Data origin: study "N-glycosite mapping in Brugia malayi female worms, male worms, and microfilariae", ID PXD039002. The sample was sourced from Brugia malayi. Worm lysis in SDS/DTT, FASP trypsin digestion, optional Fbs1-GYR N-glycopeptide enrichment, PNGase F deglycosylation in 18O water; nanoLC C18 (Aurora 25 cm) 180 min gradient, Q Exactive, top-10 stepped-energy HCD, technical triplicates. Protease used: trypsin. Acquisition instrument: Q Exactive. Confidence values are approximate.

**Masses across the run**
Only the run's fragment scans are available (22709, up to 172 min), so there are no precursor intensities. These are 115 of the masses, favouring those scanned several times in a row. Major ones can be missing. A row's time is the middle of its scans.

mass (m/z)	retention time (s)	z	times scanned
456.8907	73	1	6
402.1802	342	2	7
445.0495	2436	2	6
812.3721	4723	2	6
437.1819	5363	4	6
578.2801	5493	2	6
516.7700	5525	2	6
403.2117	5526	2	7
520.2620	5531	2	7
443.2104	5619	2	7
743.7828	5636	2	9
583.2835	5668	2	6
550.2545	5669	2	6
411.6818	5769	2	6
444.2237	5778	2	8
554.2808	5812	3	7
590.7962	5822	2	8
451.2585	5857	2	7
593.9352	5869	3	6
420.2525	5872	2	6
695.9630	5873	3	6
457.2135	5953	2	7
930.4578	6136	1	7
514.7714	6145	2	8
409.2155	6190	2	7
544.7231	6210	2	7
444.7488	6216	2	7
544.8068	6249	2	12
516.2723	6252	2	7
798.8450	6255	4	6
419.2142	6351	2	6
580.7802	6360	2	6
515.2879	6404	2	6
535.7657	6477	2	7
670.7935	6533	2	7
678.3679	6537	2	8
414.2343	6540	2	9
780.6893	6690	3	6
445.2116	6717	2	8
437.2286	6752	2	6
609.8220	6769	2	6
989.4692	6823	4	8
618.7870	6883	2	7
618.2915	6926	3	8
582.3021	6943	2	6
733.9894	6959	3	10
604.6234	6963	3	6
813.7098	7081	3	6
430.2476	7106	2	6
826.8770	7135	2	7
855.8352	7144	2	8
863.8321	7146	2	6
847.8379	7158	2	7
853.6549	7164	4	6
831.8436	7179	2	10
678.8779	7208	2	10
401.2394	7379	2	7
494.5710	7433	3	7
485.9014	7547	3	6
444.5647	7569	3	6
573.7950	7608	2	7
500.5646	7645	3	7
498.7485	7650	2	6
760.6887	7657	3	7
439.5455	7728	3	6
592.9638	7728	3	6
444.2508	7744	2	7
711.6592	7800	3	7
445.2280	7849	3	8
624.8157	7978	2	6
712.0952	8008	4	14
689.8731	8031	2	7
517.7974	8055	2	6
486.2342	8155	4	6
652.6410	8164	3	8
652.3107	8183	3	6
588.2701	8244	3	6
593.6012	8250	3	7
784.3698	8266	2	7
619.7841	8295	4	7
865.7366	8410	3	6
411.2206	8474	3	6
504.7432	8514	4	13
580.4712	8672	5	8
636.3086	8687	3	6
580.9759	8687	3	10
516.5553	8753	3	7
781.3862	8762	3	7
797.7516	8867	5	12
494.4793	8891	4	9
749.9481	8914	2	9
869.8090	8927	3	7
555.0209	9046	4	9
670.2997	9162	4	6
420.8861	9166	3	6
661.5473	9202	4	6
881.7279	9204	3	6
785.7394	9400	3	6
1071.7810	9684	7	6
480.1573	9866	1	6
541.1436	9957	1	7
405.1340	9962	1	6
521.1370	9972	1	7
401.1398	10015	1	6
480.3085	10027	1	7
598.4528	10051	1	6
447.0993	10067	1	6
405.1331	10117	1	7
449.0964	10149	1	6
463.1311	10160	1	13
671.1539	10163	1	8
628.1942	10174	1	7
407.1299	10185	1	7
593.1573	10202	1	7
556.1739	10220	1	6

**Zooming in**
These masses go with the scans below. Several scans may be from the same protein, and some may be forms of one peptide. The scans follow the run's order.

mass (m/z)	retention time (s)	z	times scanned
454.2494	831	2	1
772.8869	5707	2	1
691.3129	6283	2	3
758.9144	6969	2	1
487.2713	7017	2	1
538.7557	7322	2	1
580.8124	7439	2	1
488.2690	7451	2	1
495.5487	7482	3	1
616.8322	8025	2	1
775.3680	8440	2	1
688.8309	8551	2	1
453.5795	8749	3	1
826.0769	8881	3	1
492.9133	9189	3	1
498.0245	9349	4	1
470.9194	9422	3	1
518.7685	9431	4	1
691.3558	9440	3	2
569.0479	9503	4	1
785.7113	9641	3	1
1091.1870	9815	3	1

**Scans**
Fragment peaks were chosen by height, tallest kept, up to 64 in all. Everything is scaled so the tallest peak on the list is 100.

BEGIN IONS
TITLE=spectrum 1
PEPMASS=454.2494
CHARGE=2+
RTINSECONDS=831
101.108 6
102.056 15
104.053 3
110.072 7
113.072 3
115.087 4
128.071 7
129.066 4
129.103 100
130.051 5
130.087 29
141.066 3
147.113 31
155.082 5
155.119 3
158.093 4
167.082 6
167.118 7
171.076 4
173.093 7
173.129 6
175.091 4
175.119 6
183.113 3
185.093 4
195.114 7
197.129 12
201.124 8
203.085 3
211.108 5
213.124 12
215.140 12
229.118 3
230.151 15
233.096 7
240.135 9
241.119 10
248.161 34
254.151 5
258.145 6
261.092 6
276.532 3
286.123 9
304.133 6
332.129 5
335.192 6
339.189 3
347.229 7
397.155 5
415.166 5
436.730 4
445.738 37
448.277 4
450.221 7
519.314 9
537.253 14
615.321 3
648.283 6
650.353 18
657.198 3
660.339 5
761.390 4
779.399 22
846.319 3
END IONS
Identified fragments: 147.113 [y1 +K] | 248.161 [y2 +T] | 347.229 [y3 +V] | 448.277 [y4 +T] | 519.314 [y5 +A] | 650.353 [y6 +M] | 779.399 [y7 +E] | 258.145 [b2 +KE] | 660.339 [b6] | 761.390 [b7 +T] | 129.103 [y1-H2O] | 130.087 [y1-NH3] | 240.135 [b2-H2O] | 241.119 [b2-NH3] | 101.108 [a1] | 230.151 [a2] | 445.738 [parent-NH3^2+] | 155.082 [internal AT-H2O] | 173.093 [internal AT] | 173.129 [internal TV-CO] | 175.091 [internal MA-CO] | 183.113 [internal TV-H2O] | 201.124 [internal TV] | 203.085 [internal MA] | 233.096 [internal EM-CO] | 261.092 [internal EM] | 286.123 [internal MAT-H2O] | 304.133 [internal MAT] | 332.129 [internal EMA] | 102.056 [immonium E] | 104.053 [immonium M]
Best hit: KEMATVTK (confidence 99%)

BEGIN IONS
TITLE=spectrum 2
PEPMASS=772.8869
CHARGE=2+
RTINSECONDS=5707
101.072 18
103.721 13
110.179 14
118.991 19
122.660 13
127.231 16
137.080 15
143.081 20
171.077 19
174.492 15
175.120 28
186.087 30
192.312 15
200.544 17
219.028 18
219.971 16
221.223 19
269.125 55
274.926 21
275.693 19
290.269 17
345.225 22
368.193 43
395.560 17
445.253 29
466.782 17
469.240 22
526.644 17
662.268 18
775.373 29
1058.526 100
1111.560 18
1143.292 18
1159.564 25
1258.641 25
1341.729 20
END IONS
Identified fragments: 175.120 [y1 +R] | 445.253 [y4 +AAQ] | 775.373 [y8] | 1058.526 [y11 +PSV] | 1159.564 [y12 +T] | 1258.641 [y13 +V] | 186.087 [b2 +NA] | 269.125 [b3-H2O] | 368.193 [b4-H2O] | 469.240 [b5-H2O] | 143.081 [internal AA] | 101.072 [immonium Q]
Best hit: NATVTPSVSAGDAAQR (confidence 90%)

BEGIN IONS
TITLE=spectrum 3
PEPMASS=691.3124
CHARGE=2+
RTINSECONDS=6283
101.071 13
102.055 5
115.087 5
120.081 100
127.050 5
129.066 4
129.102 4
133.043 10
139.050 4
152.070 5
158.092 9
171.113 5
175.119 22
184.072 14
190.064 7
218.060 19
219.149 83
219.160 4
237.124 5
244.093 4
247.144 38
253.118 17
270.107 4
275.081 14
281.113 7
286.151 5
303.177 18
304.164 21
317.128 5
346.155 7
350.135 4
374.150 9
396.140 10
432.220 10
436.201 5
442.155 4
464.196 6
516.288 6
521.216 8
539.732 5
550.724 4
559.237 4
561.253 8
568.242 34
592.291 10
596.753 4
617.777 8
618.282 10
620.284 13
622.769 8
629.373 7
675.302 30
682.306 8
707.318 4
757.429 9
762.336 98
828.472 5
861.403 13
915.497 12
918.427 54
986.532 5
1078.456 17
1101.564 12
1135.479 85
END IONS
Identified fragments: 175.119 [y1 +R] | 303.177 [y3 +GA] | 432.220 [y4 +E] | 618.282 [y6 +GE] | 675.302 [y7 +G] | 762.336 [y8 +S] | 861.403 [y9 +V] | 918.427 [y10 +G] | 1078.456 [y11 +C[+57.0215]] | 539.732 [y11^2+] | 1135.479 [y12 +G] | 568.242 [y12^2+] | 617.777 [y13^2+ +V] | 247.144 [b2 +FV] | 304.164 [b3 +G] | 464.196 [b4 +C[+57.0215]] | 521.216 [b5 +G] | 620.284 [b6 +V] | 707.318 [b7 +S] | 158.092 [y1-NH3] | 559.237 [y12-H2O^2+] | 219.149 [a2] | 436.201 [a4] | 592.291 [a6] | 682.306 [parent-H2O^2+] | 101.071 [internal GA-CO] | 129.066 [internal GA] | 190.064 [internal GC[+57.0215]-CO] | 218.060 [internal GC[+57.0215]] | 244.093 [internal GGE] | 275.081 [internal GC[+57.0215]G] | 317.128 [internal VGC[+57.0215]] | 374.150 [internal VGC[+57.0215]G] | 102.055 [immonium E] | 120.081 [immonium F] | 133.043 [immonium C(cam)]
Best hit: FVGC[+57.0215]GVSGGEEGAR (confidence 99%)

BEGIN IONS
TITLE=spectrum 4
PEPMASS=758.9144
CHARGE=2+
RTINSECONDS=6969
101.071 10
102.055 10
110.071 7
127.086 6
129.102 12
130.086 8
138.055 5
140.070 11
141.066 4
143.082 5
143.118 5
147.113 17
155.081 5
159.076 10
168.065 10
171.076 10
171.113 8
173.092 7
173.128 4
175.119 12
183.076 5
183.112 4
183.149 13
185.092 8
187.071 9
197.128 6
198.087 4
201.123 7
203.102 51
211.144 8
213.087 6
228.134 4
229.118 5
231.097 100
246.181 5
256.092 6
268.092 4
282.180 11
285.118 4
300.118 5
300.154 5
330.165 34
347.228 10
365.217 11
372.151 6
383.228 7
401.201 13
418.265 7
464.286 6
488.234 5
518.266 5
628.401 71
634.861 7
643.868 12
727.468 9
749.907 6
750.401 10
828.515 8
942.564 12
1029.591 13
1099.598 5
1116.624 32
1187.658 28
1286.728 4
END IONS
Identified fragments: 147.113 [y1 +K] | 246.181 [y2 +V] | 347.228 [y3 +T] | 418.265 [y4 +A] | 628.401 [y6 +PL] | 727.468 [y7 +V] | 828.515 [y8 +T] | 942.564 [y9 +N] | 1029.591 [y10 +S] | 1116.624 [y11 +S] | 1187.658 [y12 +A] | 1286.728 [y13 +V] | 643.868 [y13^2+] | 231.097 [b2 +TE] | 330.165 [b3 +V] | 401.201 [b4 +A] | 488.234 [b5 +S] | 129.102 [y1-H2O] | 130.086 [y1-NH3] | 1099.598 [y11-NH3] | 634.861 [y13-H2O^2+] | 213.087 [b2-H2O] | 203.102 [a2] | 749.907 [parent-H2O^2+] | 750.401 [parent-NH3^2+] | 141.066 [internal AS-H2O] | 143.118 [internal VA-CO] | 155.081 [internal AT-H2O] | 159.076 [internal AS] | 171.113 [internal VA] | 173.092 [internal AT] | 173.128 [internal TV-CO] | 183.112 [internal TV-H2O] | 183.149 [internal PL-CO] | 197.128 [internal VP] | 201.123 [internal TV] | 211.144 [internal PL] | 229.118 [internal EV] | 282.180 [internal PLA] | 300.154 [internal EVA] | 383.228 [internal PLAT] | 102.055 [immonium E]
Best hit: TEVASSNTVPLATVK (confidence 99%)

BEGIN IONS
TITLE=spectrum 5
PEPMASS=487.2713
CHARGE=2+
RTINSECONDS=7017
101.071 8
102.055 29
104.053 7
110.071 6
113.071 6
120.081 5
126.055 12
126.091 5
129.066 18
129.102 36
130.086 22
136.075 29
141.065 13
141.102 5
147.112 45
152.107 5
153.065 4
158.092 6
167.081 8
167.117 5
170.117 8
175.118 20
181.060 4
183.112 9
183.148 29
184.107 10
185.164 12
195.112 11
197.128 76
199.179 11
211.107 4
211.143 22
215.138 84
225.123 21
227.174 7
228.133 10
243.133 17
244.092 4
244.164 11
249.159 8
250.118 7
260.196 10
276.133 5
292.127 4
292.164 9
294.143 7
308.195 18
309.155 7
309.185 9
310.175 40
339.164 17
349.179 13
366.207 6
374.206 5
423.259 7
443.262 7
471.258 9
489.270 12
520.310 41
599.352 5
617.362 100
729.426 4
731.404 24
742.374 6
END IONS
Identified fragments: 147.112 [y1 +K] | 310.175 [y2 +Y] | 423.259 [y3 +I] | 520.310 [y4 +P] | 617.362 [y5 +P] | 309.185 [y5^2+] | 731.404 [y6 +N] | 366.207 [y6^2+] | 243.133 [b2 +EL] | 129.102 [y1-H2O] | 130.086 [y1-NH3] | 292.164 [y2-H2O] | 225.123 [b2-H2O] | 339.164 [b3-H2O] | 102.055 [a1] | 215.138 [a2] | 167.117 [internal PP-CO] | 183.148 [internal PI-CO] | 195.112 [internal PP] | 211.143 [internal PI] | 228.133 [internal LN] | 308.195 [internal PPI] | 309.155 [internal NPP] | 374.206 [internal PIY] | 471.258 [internal PPIY] | 136.075 [immonium Y]
Best hit: ELNPPIYK (confidence 99%)

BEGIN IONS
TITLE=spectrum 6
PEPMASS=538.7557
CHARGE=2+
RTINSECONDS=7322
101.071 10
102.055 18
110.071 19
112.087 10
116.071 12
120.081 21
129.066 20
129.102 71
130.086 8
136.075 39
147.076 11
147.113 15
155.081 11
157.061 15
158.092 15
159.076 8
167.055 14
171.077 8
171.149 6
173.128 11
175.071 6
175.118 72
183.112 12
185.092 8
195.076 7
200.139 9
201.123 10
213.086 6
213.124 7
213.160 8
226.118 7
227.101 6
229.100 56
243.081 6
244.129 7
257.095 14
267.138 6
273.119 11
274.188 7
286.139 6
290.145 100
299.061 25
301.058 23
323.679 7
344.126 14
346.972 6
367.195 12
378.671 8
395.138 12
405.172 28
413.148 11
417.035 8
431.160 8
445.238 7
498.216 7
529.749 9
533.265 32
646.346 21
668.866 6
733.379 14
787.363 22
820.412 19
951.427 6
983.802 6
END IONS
Identified fragments: 175.118 [y1 +R] | 290.145 [y2 +D] | 405.172 [y3 +D] | 533.265 [y4 +K] | 267.138 [y4^2+] | 646.346 [y5 +L] | 323.679 [y5^2+] | 733.379 [y6 +S] | 367.195 [y6^2+] | 820.412 [y7 +S] | 257.095 [b2 +C[+39.9949]L] | 344.126 [b3 +S] | 431.160 [b4 +S] | 787.363 [b7 +LKD] | 158.092 [y1-NH3] | 273.119 [y2-NH3] | 413.148 [b4-H2O] | 229.100 [a2] | 529.749 [parent-H2O^2+] | 147.076 [internal SS-CO] | 157.061 [internal SS-H2O] | 173.128 [internal LS-CO] | 175.071 [internal SS] | 183.112 [internal LS-H2O] | 201.123 [internal LS] | 244.129 [internal KD] | 112.087 [immonium R-NH3]
Best hit: C[+39.9949]LSSLKDDR (confidence 75%)

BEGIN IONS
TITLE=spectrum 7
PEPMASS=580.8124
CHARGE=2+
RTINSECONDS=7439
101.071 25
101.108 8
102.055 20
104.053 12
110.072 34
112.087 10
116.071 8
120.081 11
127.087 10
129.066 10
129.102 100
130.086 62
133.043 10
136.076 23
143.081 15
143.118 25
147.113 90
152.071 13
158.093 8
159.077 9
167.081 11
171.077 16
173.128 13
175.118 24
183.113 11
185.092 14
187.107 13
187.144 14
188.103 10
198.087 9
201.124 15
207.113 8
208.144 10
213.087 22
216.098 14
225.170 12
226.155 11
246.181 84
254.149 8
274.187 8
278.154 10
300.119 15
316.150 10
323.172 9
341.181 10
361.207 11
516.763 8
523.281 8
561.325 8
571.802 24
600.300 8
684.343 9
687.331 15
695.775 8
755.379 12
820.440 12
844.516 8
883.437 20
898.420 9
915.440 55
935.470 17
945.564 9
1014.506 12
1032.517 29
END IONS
Identified fragments: 147.113 [y1 +K] | 246.181 [y2 +V] | 361.207 [y3 +D] | 561.325 [y5 +SI] | 820.440 [y8 +STA] | 935.470 [y9 +D] | 1032.517 [y10 +P] | 516.763 [y10^2+] | 226.155 [b2 +KP] | 341.181 [b3 +D] | 600.300 [b6 +STA] | 687.331 [b7 +S] | 915.440 [b9 +ID] | 1014.506 [b10 +V] | 129.102 [y1-H2O] | 130.086 [y1-NH3] | 208.144 [b2-H2O] | 323.172 [b3-H2O] | 898.420 [b9-NH3] | 101.108 [a1] | 571.802 [parent-H2O^2+] | 159.077 [internal AS] | 173.128 [internal SI-CO] | 183.113 [internal SI-H2O] | 185.092 [internal PD-CO] | 201.124 [internal SI] | 213.087 [internal PD] | 300.119 [internal PDS] | 316.150 [internal SID]
Best hit: KPDSTASIDVK (confidence 99%)

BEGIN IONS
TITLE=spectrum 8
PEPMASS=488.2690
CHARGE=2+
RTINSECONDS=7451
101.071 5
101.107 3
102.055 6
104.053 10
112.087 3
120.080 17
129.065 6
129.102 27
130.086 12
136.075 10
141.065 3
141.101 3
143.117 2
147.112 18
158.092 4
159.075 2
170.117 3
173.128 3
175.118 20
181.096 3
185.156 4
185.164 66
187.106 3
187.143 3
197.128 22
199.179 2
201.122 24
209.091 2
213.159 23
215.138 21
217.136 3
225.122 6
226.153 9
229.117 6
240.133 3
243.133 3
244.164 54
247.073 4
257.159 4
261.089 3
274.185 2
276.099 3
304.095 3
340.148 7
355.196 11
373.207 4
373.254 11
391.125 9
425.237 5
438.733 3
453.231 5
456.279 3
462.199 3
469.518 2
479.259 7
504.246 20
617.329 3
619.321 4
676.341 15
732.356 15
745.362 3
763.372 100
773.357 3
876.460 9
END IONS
Identified fragments: 175.118 [y1 +R] | 274.185 [y2 +V] | 373.254 [y3 +V] | 619.321 [y5 +MD] | 676.341 [y6 +G] | 763.372 [y7 +S] | 876.460 [y8 +L] | 438.733 [y8^2+] | 213.159 [b2 +VL] | 158.092 [y1-NH3] | 257.159 [y2-NH3] | 745.362 [y7-H2O] | 185.164 [a2] | 479.259 [parent-H2O^2+] | 173.128 [internal LS-CO] | 201.122 [internal LS] | 247.073 [internal MD] | 276.099 [internal SGM] | 304.095 [internal GMD] | 391.125 [internal SGMD] | 104.053 [immonium M] | 112.087 [immonium R-NH3]
Best hit: VLSGMDVVR (confidence 99%)

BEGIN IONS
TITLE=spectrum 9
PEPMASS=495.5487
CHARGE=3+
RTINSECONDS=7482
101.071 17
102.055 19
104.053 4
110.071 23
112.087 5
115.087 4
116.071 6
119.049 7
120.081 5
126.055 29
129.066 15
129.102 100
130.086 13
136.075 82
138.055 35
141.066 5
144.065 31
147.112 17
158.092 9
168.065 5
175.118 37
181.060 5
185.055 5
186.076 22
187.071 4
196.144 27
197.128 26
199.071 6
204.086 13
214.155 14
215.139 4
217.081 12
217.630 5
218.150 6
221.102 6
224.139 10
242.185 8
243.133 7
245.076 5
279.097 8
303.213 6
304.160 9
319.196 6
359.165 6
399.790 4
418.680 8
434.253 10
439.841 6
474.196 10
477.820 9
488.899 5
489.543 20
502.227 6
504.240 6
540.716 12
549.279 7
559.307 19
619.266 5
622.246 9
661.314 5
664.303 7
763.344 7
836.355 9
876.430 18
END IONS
Identified fragments: 175.118 [y1 +R] | 303.213 [y2 +K] | 434.253 [y3 +M] | 217.630 [y3^2+] | 549.279 [y4 +D] | 664.303 [y5 +D] | 836.355 [y7 +GD] | 418.680 [y7^2+] | 540.716 [y9^2+ +DE] | 622.246 [y10^2+ +Y] | 158.092 [y1-NH3] | 474.196 [y8-H2O^2+] | 224.139 [b2-H2O] | 502.227 [b4-H2O] | 101.071 [a1] | 214.155 [a2] | 489.543 [parent-H2O^3+] | 102.055 [immonium E] | 104.053 [immonium M] | 112.087 [immonium R-NH3] | 136.075 [immonium Y]
Best hit: QLYDEGDDDMKR (confidence 99%)

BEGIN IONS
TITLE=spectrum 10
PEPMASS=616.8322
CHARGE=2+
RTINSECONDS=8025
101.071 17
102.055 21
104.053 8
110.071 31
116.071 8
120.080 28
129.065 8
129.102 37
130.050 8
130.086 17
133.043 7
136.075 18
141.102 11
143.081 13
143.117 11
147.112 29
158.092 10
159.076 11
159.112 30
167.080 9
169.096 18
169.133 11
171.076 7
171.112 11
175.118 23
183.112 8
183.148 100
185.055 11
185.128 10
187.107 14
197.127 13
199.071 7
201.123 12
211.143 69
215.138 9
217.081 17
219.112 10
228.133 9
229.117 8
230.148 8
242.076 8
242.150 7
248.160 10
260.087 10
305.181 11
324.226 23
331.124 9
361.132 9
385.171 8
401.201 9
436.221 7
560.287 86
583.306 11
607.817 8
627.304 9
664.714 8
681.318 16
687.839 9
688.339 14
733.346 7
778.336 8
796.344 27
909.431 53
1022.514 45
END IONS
Identified fragments: 147.112 [y1 +K] | 248.160 [y2 +T] | 305.181 [y3 +G] | 436.221 [y4 +M] | 681.318 [y7 +SGT] | 796.344 [y8 +D] | 909.431 [y9 +L] | 1022.514 [y10 +L] | 560.287 [y11^2+ +P] | 211.143 [b2 +LP] | 324.226 [b3 +L] | 129.102 [y1-H2O] | 130.086 [y1-NH3] | 230.148 [y2-H2O] | 778.336 [y8-H2O] | 183.148 [a2] | 159.076 [internal GT] | 201.123 [internal LD-CO] | 229.117 [internal LD] | 242.076 [internal DSG-H2O] | 260.087 [internal DSG] | 361.132 [internal DSGT] | 583.306 [internal PLLDSG] | 104.053 [immonium M]
Best hit: LPLLDSGTMGTK (confidence 99%)

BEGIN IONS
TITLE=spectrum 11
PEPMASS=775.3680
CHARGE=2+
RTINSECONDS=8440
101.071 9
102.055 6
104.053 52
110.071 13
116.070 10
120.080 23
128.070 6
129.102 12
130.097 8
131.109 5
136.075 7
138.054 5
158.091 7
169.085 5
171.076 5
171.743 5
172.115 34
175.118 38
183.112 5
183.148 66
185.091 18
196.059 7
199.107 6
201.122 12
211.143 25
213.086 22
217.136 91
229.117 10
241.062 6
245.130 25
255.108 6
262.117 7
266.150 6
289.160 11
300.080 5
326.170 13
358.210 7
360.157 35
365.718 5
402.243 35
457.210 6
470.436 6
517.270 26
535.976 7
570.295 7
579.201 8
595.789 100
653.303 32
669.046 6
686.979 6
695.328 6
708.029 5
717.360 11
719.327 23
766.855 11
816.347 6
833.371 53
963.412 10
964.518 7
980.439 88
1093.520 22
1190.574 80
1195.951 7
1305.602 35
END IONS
Identified fragments: 175.118 [y1 +R] | 289.160 [y2 +N] | 402.243 [y3 +L] | 517.270 [y4 +D] | 719.327 [y6 +SD] | 833.371 [y7 +N] | 980.439 [y8 +F] | 1093.520 [y9 +I] | 1190.574 [y10 +P] | 595.789 [y10^2+] | 1305.602 [y11 +D] | 653.303 [y11^2+] | 245.130 [b2 +ML] | 360.157 [b3 +D] | 457.210 [b4 +P] | 570.295 [b5 +I] | 717.360 [b6 +F] | 158.091 [y1-NH3] | 816.347 [y7-NH3] | 963.412 [y8-NH3] | 217.136 [a2] | 766.855 [parent-NH3^2+] | 183.148 [internal PI-CO] | 185.091 [internal DP-CO] | 201.122 [internal LD-CO] | 211.143 [internal PI] | 213.086 [internal DP] | 229.117 [internal LD] | 262.117 [internal FN] | 326.170 [internal LDP] | 358.210 [internal PIF] | 104.053 [immonium M] | 120.080 [immonium F]
Best hit: MLDPIFNSDDLNR (confidence 99%)

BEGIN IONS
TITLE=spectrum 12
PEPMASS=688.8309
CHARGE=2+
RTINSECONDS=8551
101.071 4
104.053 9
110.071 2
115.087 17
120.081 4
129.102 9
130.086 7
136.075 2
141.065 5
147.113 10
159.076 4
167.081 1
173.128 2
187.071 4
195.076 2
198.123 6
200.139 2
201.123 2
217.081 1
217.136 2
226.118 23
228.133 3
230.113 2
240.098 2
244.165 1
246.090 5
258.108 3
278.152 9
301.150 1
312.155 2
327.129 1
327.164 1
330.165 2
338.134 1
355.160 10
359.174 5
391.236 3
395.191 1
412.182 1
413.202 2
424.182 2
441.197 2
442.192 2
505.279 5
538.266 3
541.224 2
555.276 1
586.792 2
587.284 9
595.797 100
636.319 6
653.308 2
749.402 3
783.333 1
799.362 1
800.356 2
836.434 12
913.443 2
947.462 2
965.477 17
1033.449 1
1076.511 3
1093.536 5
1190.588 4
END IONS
Identified fragments: 147.113 [y1 +K] | 278.152 [y2 +M] | 391.236 [y3 +L] | 505.279 [y4 +N] | 636.319 [y5 +M] | 749.402 [y6 +L] | 836.434 [y7 +S] | 965.477 [y8 +E] | 1093.536 [y9 +Q] | 1190.588 [y10 +P] | 595.797 [y10^2+] | 653.308 [y11^2+ +D] | 187.071 [b2 +AD] | 412.182 [b4 +PQ] | 541.224 [b5 +E] | 129.102 [y1-H2O] | 130.086 [y1-NH3] | 947.462 [y8-H2O] | 1076.511 [y9-NH3] | 538.266 [y9-H2O^2+] | 586.792 [y10-H2O^2+] | 587.284 [y10-NH3^2+] | 159.076 [a2] | 173.128 [internal SL-CO] | 198.123 [internal PQ-CO] | 200.139 [internal NL-CO] | 201.123 [internal SL] | 217.081 [internal ES] | 226.118 [internal PQ] | 228.133 [internal NL] | 230.113 [internal QE-CO] | 240.098 [internal QE-H2O] | 246.090 [internal MN] | 258.108 [internal QE] | 312.155 [internal ESL-H2O] | 330.165 [internal ESL] | 355.160 [internal PQE] | 359.174 [internal LMN] | 442.192 [internal PQES] | 555.276 [internal PQESL] | 101.071 [immonium Q] | 104.053 [immonium M]
Best hit: ADPQESLMNLMK (confidence 99%)

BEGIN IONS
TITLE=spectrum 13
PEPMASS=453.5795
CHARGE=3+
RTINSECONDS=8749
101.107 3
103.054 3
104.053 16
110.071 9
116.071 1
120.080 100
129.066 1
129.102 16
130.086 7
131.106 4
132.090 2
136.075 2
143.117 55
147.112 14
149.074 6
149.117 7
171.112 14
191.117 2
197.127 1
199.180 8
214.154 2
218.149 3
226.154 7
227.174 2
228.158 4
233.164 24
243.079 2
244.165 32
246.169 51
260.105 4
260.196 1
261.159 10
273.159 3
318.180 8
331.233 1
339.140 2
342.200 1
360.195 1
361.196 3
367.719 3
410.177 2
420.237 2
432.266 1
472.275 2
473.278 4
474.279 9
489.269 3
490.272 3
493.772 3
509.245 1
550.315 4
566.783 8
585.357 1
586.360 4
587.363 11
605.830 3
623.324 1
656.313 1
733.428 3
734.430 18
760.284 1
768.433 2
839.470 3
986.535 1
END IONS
Identified fragments: 147.112 [y1 +K] | 218.149 [y2 +A] | 331.233 [y3 +I] | 768.433 [y7] | 839.470 [y8 +A] | 420.237 [y8^2+] | 986.535 [y9 +F] | 493.772 [y9^2+] | 550.315 [y10^2+ +I] | 260.105 [b2 +MQ] | 129.102 [y1-H2O] | 130.086 [y1-NH3] | 605.830 [y11-NH3^2+] | 243.079 [b2-NH3] | 339.140 [internal SNH] | 410.177 [internal ASNH] | 101.107 [immonium K] | 104.053 [immonium M] | 110.071 [immonium H] | 120.080 [immonium F]
Best hit: MQIFASNHVIAK (confidence 99%)

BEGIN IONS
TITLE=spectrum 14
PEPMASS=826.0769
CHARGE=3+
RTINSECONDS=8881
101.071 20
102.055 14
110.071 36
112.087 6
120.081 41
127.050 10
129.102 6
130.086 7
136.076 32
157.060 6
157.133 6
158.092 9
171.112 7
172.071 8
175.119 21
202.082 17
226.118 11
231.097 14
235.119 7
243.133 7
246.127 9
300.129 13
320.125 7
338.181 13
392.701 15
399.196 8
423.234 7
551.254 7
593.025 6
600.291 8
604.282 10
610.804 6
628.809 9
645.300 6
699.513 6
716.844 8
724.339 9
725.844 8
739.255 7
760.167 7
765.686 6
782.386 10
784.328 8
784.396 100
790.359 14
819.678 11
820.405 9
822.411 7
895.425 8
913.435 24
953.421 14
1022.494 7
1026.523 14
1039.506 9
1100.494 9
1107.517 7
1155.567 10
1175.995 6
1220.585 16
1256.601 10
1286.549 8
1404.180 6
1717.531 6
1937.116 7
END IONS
Identified fragments: 175.119 [y1 +R] | 423.234 [y3 +TF] | 784.396 [y6 +PTY] | 392.701 [y6^2+] | 913.435 [y7 +E] | 1026.523 [y8 +L] | 1155.567 [y9 +E] | 1256.601 [y10 +T] | 628.809 [y10^2+] | 1039.506 [y18^2+] | 172.071 [b2 +GN] | 300.129 [b3 +Q] | 399.196 [b4 +V] | 724.339 [b7 +STH] | 1107.517 [b11] | 1220.585 [b12 +I] | 610.804 [b12^2+] | 725.844 [b14^2+ +TE] | 782.386 [b15^2+ +L] | 895.425 [b17^2+ +EP] | 158.092 [y1-NH3] | 716.844 [b14-H2O^2+] | 820.405 [parent-NH3^3+] | 226.118 [internal PQ] | 231.097 [internal TE] | 235.119 [internal HP] | 243.133 [internal EL] | 101.071 [immonium Q] | 102.055 [immonium E] | 110.071 [immonium H] | 112.087 [immonium R-NH3] | 120.081 [immonium F] | 136.076 [immonium Y]
Best hit: GNQVSTHPQSAITELEPTYTFR (confidence 99%)

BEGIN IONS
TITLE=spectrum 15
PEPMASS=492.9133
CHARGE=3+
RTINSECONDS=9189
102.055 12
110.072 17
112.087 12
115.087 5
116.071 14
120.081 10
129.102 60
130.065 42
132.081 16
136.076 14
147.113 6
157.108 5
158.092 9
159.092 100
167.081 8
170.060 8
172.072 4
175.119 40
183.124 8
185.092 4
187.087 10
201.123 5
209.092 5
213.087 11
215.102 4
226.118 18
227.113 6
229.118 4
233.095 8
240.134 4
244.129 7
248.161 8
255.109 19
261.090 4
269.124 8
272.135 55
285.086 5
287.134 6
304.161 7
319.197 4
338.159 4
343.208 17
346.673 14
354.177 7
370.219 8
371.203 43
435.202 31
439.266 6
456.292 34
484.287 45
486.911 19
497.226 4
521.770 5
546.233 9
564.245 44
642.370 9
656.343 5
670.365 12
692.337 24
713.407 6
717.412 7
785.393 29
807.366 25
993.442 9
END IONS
Identified fragments: 175.119 [y1 +R] | 304.161 [y2 +E] | 435.202 [y3 +M] | 564.245 [y4 +E] | 692.337 [y5 +K] | 346.673 [y5^2+] | 807.366 [y6 +D] | 993.442 [y7 +W] | 497.226 [y7^2+] | 272.135 [b2 +RD] | 371.203 [b3 +V] | 484.287 [b4 +I] | 670.365 [b5 +W] | 785.393 [b6 +D] | 521.770 [b8^2+ +KE] | 157.108 [y1-H2O] | 158.092 [y1-NH3] | 287.134 [y2-NH3] | 546.233 [y4-H2O] | 338.159 [y5-NH3^2+] | 255.109 [b2-NH3] | 354.177 [b3-NH3] | 343.208 [a3] | 456.292 [a4] | 642.370 [a5] | 486.911 [parent-H2O^3+] | 215.102 [internal DV] | 233.095 [internal EM-CO] | 244.129 [internal DK] | 261.090 [internal EM] | 102.055 [immonium E] | 112.087 [immonium R-NH3] | 159.092 [immonium W]
Best hit: RDVIWDKEMER (confidence 99%)

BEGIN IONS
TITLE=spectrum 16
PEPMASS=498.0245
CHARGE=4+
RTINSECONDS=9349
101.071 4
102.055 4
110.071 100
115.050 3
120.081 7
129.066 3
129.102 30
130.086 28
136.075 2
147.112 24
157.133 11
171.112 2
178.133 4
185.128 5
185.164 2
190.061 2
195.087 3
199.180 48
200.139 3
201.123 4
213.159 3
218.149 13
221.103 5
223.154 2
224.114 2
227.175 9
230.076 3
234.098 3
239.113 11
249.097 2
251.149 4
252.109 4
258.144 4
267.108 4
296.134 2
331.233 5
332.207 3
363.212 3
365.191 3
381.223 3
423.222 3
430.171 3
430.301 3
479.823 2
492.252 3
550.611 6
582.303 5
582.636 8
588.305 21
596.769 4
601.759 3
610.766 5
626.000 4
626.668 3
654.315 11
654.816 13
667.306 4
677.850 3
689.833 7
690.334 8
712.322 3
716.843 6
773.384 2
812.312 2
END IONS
Identified fragments: 147.112 [y1 +K] | 218.149 [y2 +A] | 331.233 [y3 +I] | 430.301 [y4 +V] | 677.850 [y12^2+] | 550.611 [y15^3+ +GTH] | 588.305 [y16^3+ +L] | 626.000 [y17^3+ +I] | 227.175 [b2 +LI] | 129.102 [y1-H2O] | 130.086 [y1-NH3] | 200.139 [y2-H2O] | 201.123 [y2-NH3] | 199.180 [a2] | 157.133 [internal IA-CO] | 171.112 [internal LG] | 185.128 [internal IA] | 185.164 [internal LV-CO] | 213.159 [internal LV] | 221.103 [internal TH-H2O] | 223.154 [internal HL-CO] | 224.114 [internal NH-CO] | 239.113 [internal TH] | 251.149 [internal HL] | 252.109 [internal NH] | 296.134 [internal GTH] | 365.191 [internal NHL] | 101.071 [immonium Q] | 102.055 [immonium E] | 110.071 [immonium H]
Best hit: LILGTHTSDEQNHLVIAK (confidence 90%)

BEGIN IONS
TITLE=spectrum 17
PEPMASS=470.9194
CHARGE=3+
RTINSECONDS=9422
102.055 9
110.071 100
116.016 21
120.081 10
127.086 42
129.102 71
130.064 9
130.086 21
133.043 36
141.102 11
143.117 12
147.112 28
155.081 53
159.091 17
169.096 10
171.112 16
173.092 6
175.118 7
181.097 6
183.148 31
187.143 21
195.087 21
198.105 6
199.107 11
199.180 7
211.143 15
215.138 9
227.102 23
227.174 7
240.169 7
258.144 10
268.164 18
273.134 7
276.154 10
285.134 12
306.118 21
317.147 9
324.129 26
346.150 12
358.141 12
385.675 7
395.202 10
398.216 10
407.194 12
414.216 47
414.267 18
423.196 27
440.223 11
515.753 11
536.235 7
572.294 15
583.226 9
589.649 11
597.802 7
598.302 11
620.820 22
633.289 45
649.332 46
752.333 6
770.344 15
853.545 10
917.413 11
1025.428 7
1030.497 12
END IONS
Identified fragments: 147.112 [y1 +K] | 276.154 [y2 +E] | 407.194 [y3 +M] | 536.235 [y4 +E] | 633.289 [y5 +P] | 317.147 [y5^2+] | 770.344 [y6 +H] | 385.675 [y6^2+] | 917.413 [y7 +F] | 1030.497 [y8 +L] | 515.753 [y8^2+] | 572.294 [y9^2+ +I] | 620.820 [y10^2+ +P] | 414.216 [y10^3+] | 649.332 [y11^2+ +G] | 171.112 [b2 +IG] | 268.164 [b3 +P] | 129.102 [y1-H2O] | 130.086 [y1-NH3] | 258.144 [y2-H2O] | 752.333 [y6-H2O] | 143.117 [a2] | 240.169 [a3] | 358.141 [internal PEM] | 398.216 [internal LFH] | 102.055 [immonium E] | 110.071 [immonium H] | 120.081 [immonium F]
Best hit: IGPILFHPEMEK (confidence 99%)

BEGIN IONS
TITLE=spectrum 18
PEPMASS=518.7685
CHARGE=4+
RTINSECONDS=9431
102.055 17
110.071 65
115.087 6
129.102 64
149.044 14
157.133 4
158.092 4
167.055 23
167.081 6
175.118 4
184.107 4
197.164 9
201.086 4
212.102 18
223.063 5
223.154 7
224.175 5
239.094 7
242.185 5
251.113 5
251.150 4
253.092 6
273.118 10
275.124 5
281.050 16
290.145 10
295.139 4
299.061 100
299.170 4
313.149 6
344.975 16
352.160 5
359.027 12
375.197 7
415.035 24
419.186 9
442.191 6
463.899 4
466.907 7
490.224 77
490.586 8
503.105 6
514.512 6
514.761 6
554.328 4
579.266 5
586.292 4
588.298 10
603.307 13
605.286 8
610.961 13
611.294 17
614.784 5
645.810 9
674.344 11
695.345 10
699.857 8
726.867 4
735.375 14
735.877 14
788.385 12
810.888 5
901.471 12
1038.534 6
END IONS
Identified fragments: 290.145 [y2 +RD] | 419.186 [y3 +E] | 490.224 [y4 +A] | 603.307 [y5 +I] | 674.344 [y6 +A] | 788.385 [y7 +N] | 901.471 [y8 +L] | 1038.534 [y9 +H] | 588.298 [y10^2+ +H] | 645.810 [y11^2+ +D] | 695.345 [y12^2+ +V] | 463.899 [y12^3+] | 610.961 [y16^3+] | 242.185 [b2 +KL] | 554.328 [b5 +PNT] | 586.292 [b10^2+] | 699.857 [b12^2+ +LN] | 466.907 [b12^3+] | 735.375 [b13^2+ +A] | 490.586 [b13^3+] | 273.118 [y2-NH3] | 224.175 [b2-H2O] | 726.867 [b13-NH3^2+] | 514.512 [parent-NH3^4+] | 184.107 [internal PN-CO] | 201.086 [internal AE] | 212.102 [internal PN] | 223.154 [internal HL-CO] | 251.150 [internal HL] | 253.092 [internal DH] | 275.124 [internal HH] | 295.139 [internal PNT-H2O] | 299.170 [internal LNA] | 313.149 [internal PNT] | 352.160 [internal VDH] | 442.191 [internal PNTE] | 102.055 [immonium E] | 110.071 [immonium H] | 514.761 [parent-NH3^4+ isotope] | 611.294 [y16^3+ isotope] | 735.877 [b13^2+ isotope]
Best hit: KLPNTEVDHHLNAIAERD (confidence 99%)

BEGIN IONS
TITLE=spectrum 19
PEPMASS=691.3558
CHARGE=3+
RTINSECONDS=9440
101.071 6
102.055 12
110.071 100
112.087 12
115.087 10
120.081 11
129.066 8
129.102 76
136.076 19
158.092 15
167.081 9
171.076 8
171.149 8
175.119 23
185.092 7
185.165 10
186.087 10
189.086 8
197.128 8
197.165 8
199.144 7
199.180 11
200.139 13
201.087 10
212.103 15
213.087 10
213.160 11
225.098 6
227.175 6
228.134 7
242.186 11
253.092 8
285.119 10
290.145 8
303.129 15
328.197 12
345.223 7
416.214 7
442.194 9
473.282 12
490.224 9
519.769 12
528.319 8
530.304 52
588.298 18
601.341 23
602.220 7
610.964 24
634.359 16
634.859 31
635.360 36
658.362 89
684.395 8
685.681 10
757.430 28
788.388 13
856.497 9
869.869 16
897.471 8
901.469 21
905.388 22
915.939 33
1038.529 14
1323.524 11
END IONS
Same neutral mass as scan 18, at another charge and at about the same time. The peaks in common include that scan's b2, y2, y4, y7, y8, y9, y10^2+ and y16^3+.
Identified fragments: 290.145 [y2 +RD] | 490.224 [y4 +AE] | 788.388 [y7 +NAI] | 901.469 [y8 +L] | 1038.529 [y9 +H] | 519.769 [y9^2+] | 588.298 [y10^2+ +H] | 915.939 [y16^2+] | 610.964 [y16^3+] | 242.186 [b2 +KL] | 897.471 [b8] | 685.681 [parent-NH3^3+] | 442.194 [internal PNTE] | 102.055 [immonium E] | 110.071 [immonium H] | 112.087 [immonium R-NH3]
Best hit: KLPNTEVDHHLNAIAERD (confidence 90%)

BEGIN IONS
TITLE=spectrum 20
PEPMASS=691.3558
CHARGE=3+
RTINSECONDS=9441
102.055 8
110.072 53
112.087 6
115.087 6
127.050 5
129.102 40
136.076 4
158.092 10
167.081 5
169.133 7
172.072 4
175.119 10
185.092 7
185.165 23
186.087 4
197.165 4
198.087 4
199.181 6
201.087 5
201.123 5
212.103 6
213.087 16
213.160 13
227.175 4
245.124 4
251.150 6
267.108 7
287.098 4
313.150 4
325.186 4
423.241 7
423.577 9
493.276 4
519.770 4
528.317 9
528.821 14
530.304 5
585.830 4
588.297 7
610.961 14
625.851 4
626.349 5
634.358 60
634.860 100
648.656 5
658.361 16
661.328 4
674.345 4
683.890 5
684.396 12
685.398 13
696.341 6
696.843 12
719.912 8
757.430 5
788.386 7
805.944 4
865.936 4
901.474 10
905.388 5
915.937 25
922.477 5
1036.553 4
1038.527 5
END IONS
Same precursor as scan 19 and at about the same time. The peaks in common include scan 19's y7, y8, y9, y9^2+, y10^2+, y16^2+ and y16^3+.
Identified fragments: 674.345 [y6] | 788.386 [y7 +N] | 901.474 [y8 +L] | 1038.527 [y9 +H] | 519.770 [y9^2+] | 588.297 [y10^2+ +H] | 915.937 [y16^2+] | 610.961 [y16^3+] | 648.656 [y17^3+ +L] | 102.055 [immonium E] | 110.072 [immonium H] | 112.087 [immonium R-NH3]
Best hit: KLPNTEVDHHLNAIAERD (confidence 90%)

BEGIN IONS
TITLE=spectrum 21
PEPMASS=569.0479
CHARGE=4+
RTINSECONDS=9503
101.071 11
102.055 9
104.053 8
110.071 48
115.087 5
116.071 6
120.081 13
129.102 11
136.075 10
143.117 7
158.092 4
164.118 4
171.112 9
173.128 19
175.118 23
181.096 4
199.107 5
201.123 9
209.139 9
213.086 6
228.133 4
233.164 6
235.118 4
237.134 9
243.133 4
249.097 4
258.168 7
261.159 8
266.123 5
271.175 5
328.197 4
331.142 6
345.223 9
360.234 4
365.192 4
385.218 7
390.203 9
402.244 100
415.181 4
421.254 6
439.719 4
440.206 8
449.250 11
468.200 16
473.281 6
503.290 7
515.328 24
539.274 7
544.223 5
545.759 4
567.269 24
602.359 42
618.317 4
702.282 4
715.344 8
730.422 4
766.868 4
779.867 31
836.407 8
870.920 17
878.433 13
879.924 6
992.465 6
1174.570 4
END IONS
Identified fragments: 175.118 [y1 +R] | 345.223 [y3 +GI] | 402.244 [y4 +G] | 515.328 [y5 +L] | 258.168 [y5^2+] | 602.359 [y6 +S] | 331.142 [b3 +MAQ] | 468.200 [b4 +H] | 567.269 [b5 +V] | 715.344 [b13^2+] | 779.867 [b14^2+ +E] | 836.407 [b15^2+ +L] | 879.924 [b16^2+ +S] | 158.092 [y1-NH3] | 271.175 [y2-NH3] | 328.197 [y3-NH3] | 385.218 [y4-NH3] | 870.920 [b16-H2O^2+] | 440.206 [a4] | 539.274 [a5] | 143.117 [internal LG-CO] | 171.112 [internal LG] | 173.128 [internal LS-CO] | 181.096 [internal PT-H2O] | 199.107 [internal PT] | 201.123 [internal LS] | 209.139 [internal HV-CO] | 228.133 [internal LGG] | 235.118 [internal HP] | 237.134 [internal HV] | 243.133 [internal EL] | 266.123 [internal QH] | 365.192 [internal QHV] | 415.181 [internal PTSE] | 449.250 [internal PTLH] | 544.223 [internal PTSEE] | 101.071 [immonium Q] | 102.055 [immonium E] | 104.053 [immonium M] | 110.071 [immonium H]
Best hit: MAQHVPTLHPTSEELSLGGIR (confidence 99%)

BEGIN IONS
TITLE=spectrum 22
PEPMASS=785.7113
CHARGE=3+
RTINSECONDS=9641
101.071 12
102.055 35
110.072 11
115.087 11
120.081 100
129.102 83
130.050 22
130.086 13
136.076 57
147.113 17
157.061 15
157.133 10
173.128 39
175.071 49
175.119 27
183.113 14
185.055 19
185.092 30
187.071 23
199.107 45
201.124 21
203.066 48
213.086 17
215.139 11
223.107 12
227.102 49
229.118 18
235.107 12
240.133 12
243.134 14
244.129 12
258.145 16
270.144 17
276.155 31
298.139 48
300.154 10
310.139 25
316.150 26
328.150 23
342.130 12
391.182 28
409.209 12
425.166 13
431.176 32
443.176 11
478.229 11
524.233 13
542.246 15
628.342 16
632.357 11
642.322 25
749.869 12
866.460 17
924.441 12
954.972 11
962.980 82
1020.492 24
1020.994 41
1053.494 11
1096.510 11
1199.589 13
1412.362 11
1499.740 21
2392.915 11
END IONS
Identified fragments: 147.113 [y1 +K] | 276.155 [y2 +E] | 391.182 [y3 +D] | 632.357 [y5 +LK] | 866.460 [y7 +SF] | 1199.589 [y10 +GEF] | 749.869 [y13^2+ +DAL] | 962.980 [y17^2+] | 1020.492 [y18^2+ +D] | 203.066 [b2 +DS] | 316.150 [b3 +L] | 431.176 [b4 +D] | 129.102 [y1-H2O] | 130.086 [y1-NH3] | 258.145 [y2-H2O] | 185.055 [b2-H2O] | 298.139 [b3-H2O] | 175.071 [a2] | 300.154 [internal DAL] | 310.139 [internal PET-H2O] | 328.150 [internal PET] | 342.130 [internal DPE] | 443.176 [internal DPET] | 542.246 [internal PETVD] | 102.055 [immonium E] | 120.081 [immonium F] | 1020.994 [y18^2+ isotope]
Best hit: DSLDPETVDALGEFSFLKDEK (confidence 99%)

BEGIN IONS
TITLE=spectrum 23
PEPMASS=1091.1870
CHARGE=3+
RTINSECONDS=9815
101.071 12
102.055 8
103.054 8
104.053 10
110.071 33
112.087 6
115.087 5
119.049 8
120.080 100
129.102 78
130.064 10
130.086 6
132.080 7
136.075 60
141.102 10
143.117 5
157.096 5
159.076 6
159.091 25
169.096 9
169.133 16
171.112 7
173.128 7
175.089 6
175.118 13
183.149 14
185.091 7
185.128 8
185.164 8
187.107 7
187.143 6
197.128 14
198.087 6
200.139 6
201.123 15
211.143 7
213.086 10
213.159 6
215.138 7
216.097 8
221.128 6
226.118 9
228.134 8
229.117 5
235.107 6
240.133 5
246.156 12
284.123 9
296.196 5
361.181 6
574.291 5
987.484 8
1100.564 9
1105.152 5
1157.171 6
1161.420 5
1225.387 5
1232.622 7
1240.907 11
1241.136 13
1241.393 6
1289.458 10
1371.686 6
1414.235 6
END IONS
Identified fragments: 175.118 [y1 +R] | 246.156 [y2 +A] | 361.181 [y3 +D] | 574.291 [y5 +NV] | 987.484 [y9] | 1100.564 [y10 +L] | 157.096 [b2 +VG] | 228.134 [b3 +A] | 129.102 [a2] | 200.139 [a3] | 102.055 [immonium E] | 112.087 [immonium R-NH3] | 120.080 [immonium F]
Best hit: VGAETESIFTDDFFNDLNGVLNALDNVDAR (confidence 90%)

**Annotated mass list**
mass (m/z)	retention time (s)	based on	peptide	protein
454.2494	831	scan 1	KEMATVTK	bma-cyn-5
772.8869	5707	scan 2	NATVTPSVSAGDAAQR	bma-let-92.1
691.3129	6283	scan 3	FVGC[+57.0215]GVSGGEEGAR	6-phosphogluconate dehydrogenase, decarboxylating (A0A1I9G2L1)
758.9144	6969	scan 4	TEVASSNTVPLATVK	Bm9133 (A0A0J9XLH0)
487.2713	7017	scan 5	ELNPPIYK	bma-rpl-20
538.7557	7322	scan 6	C[+39.9949]LSSLKDDR (uncertain)	6-phosphogluconate dehydrogenase, decarboxylating (A0A1I9G2L1), if the peptide is right
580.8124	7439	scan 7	KPDSTASIDVK	Bma-acs-19
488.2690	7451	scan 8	VLSGMDVVR	bma-cyn-5
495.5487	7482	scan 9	QLYDEGDDDMKR	Bm9133 (A0A0J9XLH0)
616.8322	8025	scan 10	LPLLDSGTMGTK	Bma-uba-1
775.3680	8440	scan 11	MLDPIFNSDDLNR	Bm4397 (A0A0H5S520)
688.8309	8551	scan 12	ADPQESLMNLMK	Bm9133 (A0A0J9XLH0)
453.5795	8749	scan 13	MQIFASNHVIAK	bma-rpl-20
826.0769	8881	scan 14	GNQVSTHPQSAITELEPTYTFR	Bma-cash-1
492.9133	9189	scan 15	RDVIWDKEMER	Bma-acs-19
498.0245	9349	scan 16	LILGTHTSDEQNHLVIAK	bma-lin-53
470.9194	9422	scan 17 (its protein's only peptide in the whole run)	IGPILFHPEMEK	Bm9315 (A0A0J9Y9Q6) (rests on one peptide)
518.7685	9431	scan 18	KLPNTEVDHHLNAIAERD	Proteasome subunit alpha type-6 (A0A0H5S2H9)
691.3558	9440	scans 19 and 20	KLPNTEVDHHLNAIAERD	Proteasome subunit alpha type-6 (A0A0H5S2H9)
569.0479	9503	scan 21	MAQHVPTLHPTSEELSLGGIR	Bma-sar-1
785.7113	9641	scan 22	DSLDPETVDALGEFSFLKDEK	Bma-cash-1
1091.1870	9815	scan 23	VGAETESIFTDDFFNDLNGVLNALDNVDAR	Bma-uba-1

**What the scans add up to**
- Scans 1 and 8: 2 peptides of Peptidyl-prolyl cis-trans isomerase (bma-cyn-5, A0A0J9XM43). These scans cover residues 22-29 and 157-165 of its 204 residues.
- Scans 4, 9 and 12: 3 peptides of Bm9133 (Bm9133, A0A0J9XLH0). These scans cover residues 64-78 and 188-211 of its 232 residues.
- Scans 5 and 13: 2 peptides of 60S ribosomal protein L18a (bma-rpl-20, A0A0H5SC59). These scans cover residues 25-44 of its 180 residues.
- Scans 7 and 15: 2 peptides of Acetyl-coenzyme A synthetase (Bma-acs-19, A0A1P6BVP6). These scans cover residues 250-260 and 265-275 of its 686 residues.
- Scans 10 and 23: 2 peptides of E1 ubiquitin-activating enzyme (Bma-uba-1, A0A1I9G3P0). These scans cover residues 571-600 and 612-623 of its 1081 residues.
- Scans 14 and 22: 2 peptides of BMA-CASH-1 (Bma-cash-1, A0A0H5SKR8). These scans cover residues 274-294 and 458-479 of its 754 residues.